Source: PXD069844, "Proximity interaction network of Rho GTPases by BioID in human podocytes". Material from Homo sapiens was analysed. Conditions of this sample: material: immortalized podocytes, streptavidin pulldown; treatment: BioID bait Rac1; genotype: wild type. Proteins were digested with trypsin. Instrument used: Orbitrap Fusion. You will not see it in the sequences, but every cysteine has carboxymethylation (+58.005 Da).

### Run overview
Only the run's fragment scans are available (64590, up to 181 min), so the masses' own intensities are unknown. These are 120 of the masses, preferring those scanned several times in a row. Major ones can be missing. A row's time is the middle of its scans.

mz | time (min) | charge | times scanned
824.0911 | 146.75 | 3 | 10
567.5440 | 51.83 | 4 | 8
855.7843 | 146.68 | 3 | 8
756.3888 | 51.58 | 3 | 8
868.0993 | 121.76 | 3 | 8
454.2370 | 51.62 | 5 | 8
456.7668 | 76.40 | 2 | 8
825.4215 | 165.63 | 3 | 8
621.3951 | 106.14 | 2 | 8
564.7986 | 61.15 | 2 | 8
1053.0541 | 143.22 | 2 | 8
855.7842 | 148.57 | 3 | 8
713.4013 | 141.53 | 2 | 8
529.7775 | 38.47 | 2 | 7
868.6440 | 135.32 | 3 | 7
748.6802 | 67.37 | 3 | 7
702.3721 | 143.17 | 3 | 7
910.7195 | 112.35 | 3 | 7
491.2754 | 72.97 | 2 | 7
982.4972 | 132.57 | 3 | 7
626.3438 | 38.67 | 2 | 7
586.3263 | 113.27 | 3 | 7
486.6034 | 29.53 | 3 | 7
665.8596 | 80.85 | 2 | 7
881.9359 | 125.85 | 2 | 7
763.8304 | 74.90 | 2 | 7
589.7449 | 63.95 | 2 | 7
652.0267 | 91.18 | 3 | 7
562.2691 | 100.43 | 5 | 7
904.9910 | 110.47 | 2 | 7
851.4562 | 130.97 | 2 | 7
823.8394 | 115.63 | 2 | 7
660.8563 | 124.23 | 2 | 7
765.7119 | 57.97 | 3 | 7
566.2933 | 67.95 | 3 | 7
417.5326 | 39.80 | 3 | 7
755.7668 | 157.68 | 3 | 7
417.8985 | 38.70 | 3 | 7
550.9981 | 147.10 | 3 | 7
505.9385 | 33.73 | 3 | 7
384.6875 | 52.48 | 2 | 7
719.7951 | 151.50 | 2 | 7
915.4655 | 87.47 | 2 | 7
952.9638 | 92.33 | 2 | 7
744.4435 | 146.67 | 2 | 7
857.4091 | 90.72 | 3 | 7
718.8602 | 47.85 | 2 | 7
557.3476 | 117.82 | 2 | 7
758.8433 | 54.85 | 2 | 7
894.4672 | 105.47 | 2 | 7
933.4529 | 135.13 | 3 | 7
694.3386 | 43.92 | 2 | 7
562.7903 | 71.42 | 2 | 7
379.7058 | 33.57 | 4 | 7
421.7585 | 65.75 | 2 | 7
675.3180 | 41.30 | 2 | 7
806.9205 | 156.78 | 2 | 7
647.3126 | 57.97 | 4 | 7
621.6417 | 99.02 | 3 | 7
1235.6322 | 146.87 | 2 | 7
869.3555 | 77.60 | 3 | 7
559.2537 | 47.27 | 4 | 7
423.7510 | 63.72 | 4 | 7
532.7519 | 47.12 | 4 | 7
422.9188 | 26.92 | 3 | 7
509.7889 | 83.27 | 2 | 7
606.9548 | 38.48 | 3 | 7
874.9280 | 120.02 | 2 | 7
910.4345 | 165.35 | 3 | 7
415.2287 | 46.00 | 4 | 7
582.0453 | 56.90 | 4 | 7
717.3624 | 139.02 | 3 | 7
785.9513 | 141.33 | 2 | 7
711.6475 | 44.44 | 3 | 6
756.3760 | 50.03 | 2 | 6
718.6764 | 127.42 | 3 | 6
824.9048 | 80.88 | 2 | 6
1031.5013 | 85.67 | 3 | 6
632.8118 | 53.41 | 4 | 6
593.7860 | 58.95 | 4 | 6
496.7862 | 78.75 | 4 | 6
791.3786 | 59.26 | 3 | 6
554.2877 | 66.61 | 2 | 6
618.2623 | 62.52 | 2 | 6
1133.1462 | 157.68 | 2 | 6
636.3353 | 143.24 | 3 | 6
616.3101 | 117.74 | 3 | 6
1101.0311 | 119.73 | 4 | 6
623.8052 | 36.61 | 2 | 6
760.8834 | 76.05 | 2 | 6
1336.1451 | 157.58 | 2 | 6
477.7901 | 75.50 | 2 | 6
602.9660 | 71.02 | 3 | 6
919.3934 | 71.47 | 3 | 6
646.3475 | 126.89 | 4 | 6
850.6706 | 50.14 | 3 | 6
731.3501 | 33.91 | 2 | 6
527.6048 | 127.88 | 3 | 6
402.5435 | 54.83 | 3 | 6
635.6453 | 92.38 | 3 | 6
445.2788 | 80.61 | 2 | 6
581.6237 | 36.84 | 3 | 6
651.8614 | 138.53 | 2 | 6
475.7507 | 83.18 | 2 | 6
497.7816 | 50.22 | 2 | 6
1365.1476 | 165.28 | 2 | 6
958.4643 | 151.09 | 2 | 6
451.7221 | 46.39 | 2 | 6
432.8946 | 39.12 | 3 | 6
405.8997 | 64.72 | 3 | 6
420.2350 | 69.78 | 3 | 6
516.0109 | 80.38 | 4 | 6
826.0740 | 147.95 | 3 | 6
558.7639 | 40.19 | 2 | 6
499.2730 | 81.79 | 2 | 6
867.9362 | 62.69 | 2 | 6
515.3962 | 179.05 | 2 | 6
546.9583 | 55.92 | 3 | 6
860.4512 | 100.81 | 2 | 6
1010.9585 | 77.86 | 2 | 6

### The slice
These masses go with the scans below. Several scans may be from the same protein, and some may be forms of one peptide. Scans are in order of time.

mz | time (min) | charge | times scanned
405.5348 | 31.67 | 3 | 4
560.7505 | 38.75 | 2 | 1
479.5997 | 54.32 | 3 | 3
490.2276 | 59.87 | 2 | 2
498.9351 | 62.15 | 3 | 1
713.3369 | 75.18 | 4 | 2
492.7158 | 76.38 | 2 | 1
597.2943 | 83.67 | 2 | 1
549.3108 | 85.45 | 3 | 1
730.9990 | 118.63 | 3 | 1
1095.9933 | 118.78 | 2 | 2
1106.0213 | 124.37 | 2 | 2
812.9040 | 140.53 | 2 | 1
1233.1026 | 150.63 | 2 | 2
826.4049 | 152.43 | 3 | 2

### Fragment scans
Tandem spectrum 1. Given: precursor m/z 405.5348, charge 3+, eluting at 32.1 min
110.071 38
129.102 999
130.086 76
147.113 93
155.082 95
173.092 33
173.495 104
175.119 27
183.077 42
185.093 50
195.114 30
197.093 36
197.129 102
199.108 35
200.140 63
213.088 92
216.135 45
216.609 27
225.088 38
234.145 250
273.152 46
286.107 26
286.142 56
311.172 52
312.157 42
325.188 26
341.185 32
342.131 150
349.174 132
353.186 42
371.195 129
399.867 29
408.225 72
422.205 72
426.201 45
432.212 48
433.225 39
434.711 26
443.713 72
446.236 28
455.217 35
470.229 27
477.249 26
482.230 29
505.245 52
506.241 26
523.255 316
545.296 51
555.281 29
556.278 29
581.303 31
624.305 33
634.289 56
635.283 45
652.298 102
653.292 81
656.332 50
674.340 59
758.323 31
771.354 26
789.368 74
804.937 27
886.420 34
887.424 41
Peak labels:
  129.10 y1-H2O
  130.09 y1-NH3
  147.11 y1
  185.09 b2
  353.19 b4-H2O
  371.20 b4
  399.87 parent-NH3(3+)
  555.28 y5-H2O
  624.31 b7-H2O
  771.35 b8
Possible peptides: {"SPSVSSPEPAEK": 0.90}
Source protein: Serine/arginine repetitive matrix protein 2 (SRRM2, Q9UQ35)

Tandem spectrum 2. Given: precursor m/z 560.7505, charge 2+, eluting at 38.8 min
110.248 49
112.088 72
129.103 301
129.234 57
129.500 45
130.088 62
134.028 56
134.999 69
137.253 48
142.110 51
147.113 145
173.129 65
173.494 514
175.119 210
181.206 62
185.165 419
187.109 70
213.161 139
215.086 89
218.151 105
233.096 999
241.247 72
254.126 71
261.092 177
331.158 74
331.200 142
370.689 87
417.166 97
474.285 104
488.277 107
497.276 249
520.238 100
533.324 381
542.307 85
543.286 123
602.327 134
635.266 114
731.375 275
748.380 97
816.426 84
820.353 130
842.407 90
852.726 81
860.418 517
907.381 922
Peak labels:
  129.10 y1-H2O
  130.09 y1-NH3
  134.03 a1
  147.11 y1
  218.15 y2
  233.10 a2
  261.09 b2
  488.28 y5
  602.33 y6
  731.38 y7
  842.41 y8-H2O
  860.42 y8
Possible peptides: {"CVEENNGVAK": 0.99}
Source protein: Neutral amino acid transporter B(0) (SLC1A5, Q15758)

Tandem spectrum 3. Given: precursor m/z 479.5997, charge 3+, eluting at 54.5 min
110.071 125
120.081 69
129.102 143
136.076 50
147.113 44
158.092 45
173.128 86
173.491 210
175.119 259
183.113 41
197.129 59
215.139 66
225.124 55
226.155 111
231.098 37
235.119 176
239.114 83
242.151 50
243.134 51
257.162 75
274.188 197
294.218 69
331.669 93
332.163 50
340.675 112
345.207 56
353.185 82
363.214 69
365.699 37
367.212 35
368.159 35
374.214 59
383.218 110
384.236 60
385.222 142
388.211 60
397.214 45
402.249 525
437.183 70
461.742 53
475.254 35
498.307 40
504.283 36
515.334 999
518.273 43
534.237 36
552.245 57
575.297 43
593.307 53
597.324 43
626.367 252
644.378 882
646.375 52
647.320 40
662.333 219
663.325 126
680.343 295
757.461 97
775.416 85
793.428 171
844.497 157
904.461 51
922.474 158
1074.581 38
Peak labels:
  110.07 imm. H
  158.09 y1-NH3
  175.12 y1
  215.14 internal-LE-CO
  225.12 internal-LE-H2O
  226.16 b2
  231.10 internal-TE
  235.12 internal-PH
  239.11 internal-HT
  242.15 internal-LQ
  243.13 internal-LE
  257.16 y2-NH3
  274.19 y2
  331.67 b6-H2O(2+)
  332.16 b6-NH3(2+)
  340.68 b6(2+)
  345.21 b3-H2O
  363.21 b3
  368.16 internal-HTE
  384.24 y3-H2O
  385.22 y3-NH3
  388.21 b7-H2O(2+)
  397.21 b7(2+)
  402.25 y3
  461.74 b8(2+)
  498.31 y4-NH3
  515.33 y4
  518.27 b9(2+)
  552.25 internal-PHTES
  575.30 b5-H2O
  593.31 b5
  597.32 y10-H2O(2+)
  626.37 y5-H2O
  644.38 y5
  662.33 b6-H2O
  663.33 b6-NH3
  680.34 b6
  757.46 y6
  775.42 b7-H2O
  793.43 b7
  844.50 y7
  904.46 b8-H2O
  922.47 b8
  1074.58 y9
Possible peptides: {"KPHTESLELQVR": 0.99}
Source protein: Extended synaptotagmin-1 (ESYT1, Q9BSJ8)

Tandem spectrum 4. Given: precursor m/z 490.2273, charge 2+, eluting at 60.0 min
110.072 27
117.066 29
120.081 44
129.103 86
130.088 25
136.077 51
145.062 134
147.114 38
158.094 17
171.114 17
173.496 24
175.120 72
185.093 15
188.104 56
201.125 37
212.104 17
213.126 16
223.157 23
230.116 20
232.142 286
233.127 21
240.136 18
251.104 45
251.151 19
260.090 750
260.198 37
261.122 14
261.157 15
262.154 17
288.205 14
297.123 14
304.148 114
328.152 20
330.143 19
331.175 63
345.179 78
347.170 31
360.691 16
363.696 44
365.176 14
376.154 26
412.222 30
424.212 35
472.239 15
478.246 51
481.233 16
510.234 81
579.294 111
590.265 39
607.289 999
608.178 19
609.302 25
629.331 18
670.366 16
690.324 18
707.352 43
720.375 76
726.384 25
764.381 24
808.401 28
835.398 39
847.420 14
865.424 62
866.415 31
Peak labels:
  117.07 a2
  136.08 imm. Y
  145.06 b2
  158.09 y1-NH3
  175.12 y1
  232.14 y2
  260.09 b3
  304.15 y5(2+)
  330.14 y3-NH3
  347.17 y3
  360.69 y6(2+)
  376.15 internal-PYD
  510.23 y4
  590.27 y5-NH3
  607.29 y5
  720.38 y6
  835.40 y7
Possible peptides: {"SGDLPYDGR": 0.99}
Source protein: Lipolysis-stimulated lipoprotein receptor (LSR, Q86X29)

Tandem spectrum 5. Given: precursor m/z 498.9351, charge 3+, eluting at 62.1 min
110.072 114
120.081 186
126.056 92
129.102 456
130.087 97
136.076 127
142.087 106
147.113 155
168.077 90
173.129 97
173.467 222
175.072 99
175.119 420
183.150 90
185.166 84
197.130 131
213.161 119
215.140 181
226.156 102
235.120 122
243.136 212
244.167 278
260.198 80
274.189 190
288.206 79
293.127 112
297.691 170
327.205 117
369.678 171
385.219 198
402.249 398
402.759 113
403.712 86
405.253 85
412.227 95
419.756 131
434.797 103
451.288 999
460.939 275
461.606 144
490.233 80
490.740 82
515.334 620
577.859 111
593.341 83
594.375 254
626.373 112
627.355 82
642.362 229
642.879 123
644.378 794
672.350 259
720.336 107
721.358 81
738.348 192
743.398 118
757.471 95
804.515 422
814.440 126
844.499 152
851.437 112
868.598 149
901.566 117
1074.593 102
Peak labels: nothing assigned
Possible peptides: unidentified

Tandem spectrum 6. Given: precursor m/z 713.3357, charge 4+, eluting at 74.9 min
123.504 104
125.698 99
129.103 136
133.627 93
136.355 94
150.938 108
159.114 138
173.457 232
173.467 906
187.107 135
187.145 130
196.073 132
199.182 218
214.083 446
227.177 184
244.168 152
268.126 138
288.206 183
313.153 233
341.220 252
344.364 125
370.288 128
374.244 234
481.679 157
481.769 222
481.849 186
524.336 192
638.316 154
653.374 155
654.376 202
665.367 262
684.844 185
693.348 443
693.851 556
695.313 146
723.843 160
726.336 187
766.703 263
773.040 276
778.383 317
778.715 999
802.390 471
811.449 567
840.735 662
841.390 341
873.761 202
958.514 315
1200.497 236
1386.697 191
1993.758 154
Peak labels:
  214.08 b3-H2O
  288.21 y2
  313.15 b4-H2O
  524.34 y4
  653.37 y5
  654.38 y5 iso1
  684.84 y12-NH3(2+)
  693.35 y12(2+)
  693.85 y12(2+) iso1
  723.84 b14-H2O(2+)
  778.38 y20(3+)
  778.72 y20(3+) iso1
  811.45 y7
  958.51 y8
Possible peptides: {"GSSVDAPPRPCHTTPDSQFGTEHVLR selected as M+1": 0.85}
Source protein: Extended synaptotagmin-1 (ESYT1, Q9BSJ8)

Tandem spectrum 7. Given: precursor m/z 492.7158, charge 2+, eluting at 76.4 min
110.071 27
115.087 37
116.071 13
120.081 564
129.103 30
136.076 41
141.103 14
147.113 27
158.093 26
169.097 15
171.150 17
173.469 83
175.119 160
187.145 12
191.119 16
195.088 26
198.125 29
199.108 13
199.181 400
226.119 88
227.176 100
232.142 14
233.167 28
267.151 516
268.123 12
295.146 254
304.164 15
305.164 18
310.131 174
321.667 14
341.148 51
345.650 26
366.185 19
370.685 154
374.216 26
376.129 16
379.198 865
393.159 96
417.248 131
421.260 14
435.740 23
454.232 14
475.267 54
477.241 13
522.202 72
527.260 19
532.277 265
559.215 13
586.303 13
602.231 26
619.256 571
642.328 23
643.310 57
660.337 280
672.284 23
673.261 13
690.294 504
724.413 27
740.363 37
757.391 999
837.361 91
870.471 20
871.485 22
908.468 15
Peak labels:
  120.08 imm. F
  141.10 internal-AP-CO
  158.09 y1-NH3
  169.10 internal-AP
  175.12 y1
  232.14 y2
  267.15 a2
  295.15 b2
  310.13 y5(2+)
  345.65 y6(2+)
  366.19 b3
  376.13 y3-NH3
  393.16 y3
  522.20 y4
  602.23 y5-NH3
  619.26 y5
  672.28 y6-H2O
  673.26 y6-NH3
  690.29 y6
  837.36 y7
Possible peptides: {"FFAPECGR": 0.99}
Source protein: PDZ and LIM domain protein 5 (PDLIM5, Q96HC4)

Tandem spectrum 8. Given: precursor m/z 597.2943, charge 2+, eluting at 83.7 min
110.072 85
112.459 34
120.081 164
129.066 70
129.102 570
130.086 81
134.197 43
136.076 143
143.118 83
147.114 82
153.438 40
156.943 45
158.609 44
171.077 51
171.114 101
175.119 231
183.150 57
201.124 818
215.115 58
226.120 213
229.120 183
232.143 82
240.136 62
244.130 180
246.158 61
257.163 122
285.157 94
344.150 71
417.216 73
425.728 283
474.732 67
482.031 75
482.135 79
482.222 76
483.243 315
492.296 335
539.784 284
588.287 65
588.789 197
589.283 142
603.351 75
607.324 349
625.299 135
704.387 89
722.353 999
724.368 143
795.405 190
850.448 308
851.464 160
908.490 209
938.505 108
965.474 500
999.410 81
Peak labels:
  120.08 imm. F
  143.12 internal-LG-CO
  171.11 internal-LG
  175.12 y1
  201.12 a2
  215.12 y2-NH3
  229.12 b2
  232.14 y2
  244.13 internal-DK
  344.15 b3
  417.22 y7-NH3(2+)
  425.73 y7(2+)
  474.73 y8-NH3(2+)
  483.24 y8(2+)
  492.30 y4
  539.78 y9(2+)
  588.29 parent-H2O(2+)
  588.79 parent-NH3(2+)
  607.32 y5
  722.35 y6
  850.45 y7
  965.47 y8
Possible peptides: {"DLDKDDFLGR": 0.99}
Source protein: Extended synaptotagmin-1 (ESYT1, Q9BSJ8)

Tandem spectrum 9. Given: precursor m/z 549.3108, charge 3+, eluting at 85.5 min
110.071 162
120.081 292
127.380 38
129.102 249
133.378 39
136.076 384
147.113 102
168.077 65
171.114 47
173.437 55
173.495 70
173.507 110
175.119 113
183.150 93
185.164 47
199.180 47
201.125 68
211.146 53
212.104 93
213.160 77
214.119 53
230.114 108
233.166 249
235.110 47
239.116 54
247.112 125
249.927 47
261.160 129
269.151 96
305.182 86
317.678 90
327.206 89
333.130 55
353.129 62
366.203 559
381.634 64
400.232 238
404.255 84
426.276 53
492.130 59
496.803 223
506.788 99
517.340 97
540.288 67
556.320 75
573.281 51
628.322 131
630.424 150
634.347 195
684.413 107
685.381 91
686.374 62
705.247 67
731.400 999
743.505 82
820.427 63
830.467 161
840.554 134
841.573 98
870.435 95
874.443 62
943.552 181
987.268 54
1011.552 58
Peak labels:
  110.07 imm. H
  120.08 imm. F
  175.12 y1
  185.16 internal-VL-CO
  212.10 internal-TQ-H2O
  213.16 internal-VL
  214.12 internal-NV
  230.11 internal-TQ
  233.17 a2
  261.16 b2
  269.15 y4(2+)
  317.68 y5(2+)
  327.21 internal-NVL
  366.20 y6(2+)
  400.23 y3
  426.28 internal-NVLV
  634.35 y5
  731.40 y6
  830.47 y7
  943.55 y8
Possible peptides: {"IFTQNVLVPPHPQR": 0.99}
Source protein: Nephrocystin-4 (NPHP4, O75161)

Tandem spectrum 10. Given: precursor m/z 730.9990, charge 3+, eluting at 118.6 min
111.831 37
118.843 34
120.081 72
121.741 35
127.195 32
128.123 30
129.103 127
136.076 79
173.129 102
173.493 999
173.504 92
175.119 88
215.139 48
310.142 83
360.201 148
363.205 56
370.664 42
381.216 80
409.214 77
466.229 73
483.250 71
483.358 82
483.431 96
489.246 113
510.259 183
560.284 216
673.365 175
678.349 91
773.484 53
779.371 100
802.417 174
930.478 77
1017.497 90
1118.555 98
Peak labels:
  175.12 y1
  310.14 b3
  360.20 y3
  381.22 a4
  409.21 b4
  489.25 y4
  510.26 b5
  560.28 y5
  673.37 y6
  678.35 b7-H2O
  802.42 y7
  930.48 y8
  1017.50 y9
  1118.56 y10
Possible peptides: {"[-17.0265]-QPTVTSVCSETSQELAEGQR": 0.99}
Source protein: PDZ and LIM domain protein 5 (PDLIM5, Q96HC4)

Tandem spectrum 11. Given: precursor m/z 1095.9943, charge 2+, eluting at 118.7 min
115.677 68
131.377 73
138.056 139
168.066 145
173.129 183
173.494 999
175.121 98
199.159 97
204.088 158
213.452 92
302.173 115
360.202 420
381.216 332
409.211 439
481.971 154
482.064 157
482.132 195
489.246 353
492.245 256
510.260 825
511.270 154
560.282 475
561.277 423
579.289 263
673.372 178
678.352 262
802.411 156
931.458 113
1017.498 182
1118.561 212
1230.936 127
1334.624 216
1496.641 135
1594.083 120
The same neutral mass as scan 10, in a different charge state and at about the same time. Shared peaks include that scan's y1, y3, y4, y5, y6, y7, y9 and y10.
Peak labels:
  175.12 y1
  302.17 internal-TVT
  360.20 y3
  381.22 a4
  409.21 b4
  489.25 y4
  492.25 b5-H2O
  510.26 b5
  560.28 y5
  579.29 b6-H2O
  673.37 y6
  678.35 b7-H2O
  802.41 y7
  1017.50 y9
  1118.56 y10
  1334.62 y12
Possible peptides: {"[-17.0265]-QPTVTSVCSETSQELAEGQR": 0.99}
Source protein: PDZ and LIM domain protein 5 (PDLIM5, Q96HC4)

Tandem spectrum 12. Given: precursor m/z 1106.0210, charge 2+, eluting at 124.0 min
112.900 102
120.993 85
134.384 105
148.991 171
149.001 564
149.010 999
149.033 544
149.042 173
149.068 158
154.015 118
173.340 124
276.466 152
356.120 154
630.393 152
Peak labels:
  630.39 y5
Possible peptides: {"QDAVMQQVFQMCNTLLQR": 0.50}
Source protein: Serine-protein kinase ATM (ATM, Q13315), if the peptide is right

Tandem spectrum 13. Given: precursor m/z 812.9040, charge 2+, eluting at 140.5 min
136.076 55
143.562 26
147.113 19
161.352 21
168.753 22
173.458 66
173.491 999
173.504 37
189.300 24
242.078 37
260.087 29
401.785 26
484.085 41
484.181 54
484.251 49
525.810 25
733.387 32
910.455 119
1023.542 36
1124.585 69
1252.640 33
Peak labels:
  242.08 b3-H2O
  260.09 b3
  910.46 y8
  1023.54 y9
  1124.59 y10
  1252.64 y11
Possible peptides: {"DGSLQTLSCGFGILR": 0.90}
Source protein: Nephrocystin-4 (NPHP4, O75161)

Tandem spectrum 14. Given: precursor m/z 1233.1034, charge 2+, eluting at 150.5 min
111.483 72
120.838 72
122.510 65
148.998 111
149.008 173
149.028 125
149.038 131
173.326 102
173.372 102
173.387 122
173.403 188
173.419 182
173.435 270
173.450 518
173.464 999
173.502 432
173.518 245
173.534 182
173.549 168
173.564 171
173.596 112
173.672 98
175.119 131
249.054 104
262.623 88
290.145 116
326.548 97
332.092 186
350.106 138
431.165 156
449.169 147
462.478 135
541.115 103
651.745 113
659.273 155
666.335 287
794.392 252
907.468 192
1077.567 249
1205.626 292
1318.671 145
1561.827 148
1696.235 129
Peak labels:
  175.12 y1
  249.05 b2
  290.15 y2
  332.09 b3-H2O
  350.11 b3
  431.17 b4-H2O
  449.17 b4
  659.27 b6-NH3
  794.39 y6
  907.47 y7
  1077.57 y9
  1205.63 y11
  1561.83 y15
Possible peptides: {"SCTVLNVEGDALGAGLLQNYVDR": 0.90}
Source protein: Neutral amino acid transporter B(0) (SLC1A5, Q15758)

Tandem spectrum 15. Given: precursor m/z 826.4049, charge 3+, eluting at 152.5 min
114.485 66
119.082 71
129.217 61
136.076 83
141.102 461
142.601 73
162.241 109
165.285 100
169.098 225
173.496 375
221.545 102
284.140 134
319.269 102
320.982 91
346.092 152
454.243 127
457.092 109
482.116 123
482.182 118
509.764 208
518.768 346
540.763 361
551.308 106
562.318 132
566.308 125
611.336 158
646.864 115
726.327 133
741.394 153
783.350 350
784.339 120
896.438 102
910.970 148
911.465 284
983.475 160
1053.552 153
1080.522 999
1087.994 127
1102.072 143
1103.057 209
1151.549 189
Peak labels:
  540.76 y10(2+)
  726.33 y6
  783.35 y7
  896.44 y8
  983.48 y9
  1080.52 y10
  1151.55 y11
Possible peptides: {"[+42.0106]-APPWVPAM[+15.9949]GFTLAPSLGCFVGSR": 0.90}
Source protein: Translocator protein (TSPO, P30536)

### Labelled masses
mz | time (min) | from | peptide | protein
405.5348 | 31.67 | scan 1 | SPSVSSPEPAEK | SRRM2
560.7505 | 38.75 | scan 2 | CVEENNGVAK | SLC1A5
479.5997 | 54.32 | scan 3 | KPHTESLELQVR | ESYT1
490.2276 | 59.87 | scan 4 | SGDLPYDGR | LSR
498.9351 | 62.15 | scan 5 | unlabelled | -
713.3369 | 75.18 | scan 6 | GSSVDAPPRPCHTTPDSQFGTEHVLR selected as M+1 | ESYT1
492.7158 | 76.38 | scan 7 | FFAPECGR | PDLIM5
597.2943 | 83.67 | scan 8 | DLDKDDFLGR | ESYT1
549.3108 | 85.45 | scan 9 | IFTQNVLVPPHPQR | NPHP4
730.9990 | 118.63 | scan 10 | [-17.0265]-QPTVTSVCSETSQELAEGQR | PDLIM5
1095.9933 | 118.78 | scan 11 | [-17.0265]-QPTVTSVCSETSQELAEGQR | PDLIM5
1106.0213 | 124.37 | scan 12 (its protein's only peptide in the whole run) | QDAVMQQVFQMCNTLLQR (uncertain) | ATM, if the peptide is right (rests on one peptide)
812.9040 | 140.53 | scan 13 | DGSLQTLSCGFGILR | NPHP4
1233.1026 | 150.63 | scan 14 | SCTVLNVEGDALGAGLLQNYVDR | SLC1A5
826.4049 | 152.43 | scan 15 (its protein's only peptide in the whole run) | [+42.0106]-APPWVPAM[+15.9949]GFTLAPSLGCFVGSR | TSPO (rests on one peptide)

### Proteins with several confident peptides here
- Scans 2 and 14: 2 peptides of Neutral amino acid transporter B(0) (SLC1A5, Q15758). These scans cover residues 363-372 and 466-488 of its 541 residues.
- Scans 3, 6 and 8: 3 peptides of Extended synaptotagmin-1 (ESYT1, Q9BSJ8). These scans cover residues 625-650, 724-733 and 855-866 of its 1104 residues.
- Scans 7, 10 and 11: 2 peptides of PDZ and LIM domain protein 5 (PDLIM5, Q96HC4). These scans cover residues 206-225 and 474-481 of its 596 residues.
- Scans 9 and 13: 2 peptides of Nephrocystin-4 (NPHP4, O75161). These scans cover residues 7-20 and 120-134 of its 1426 residues.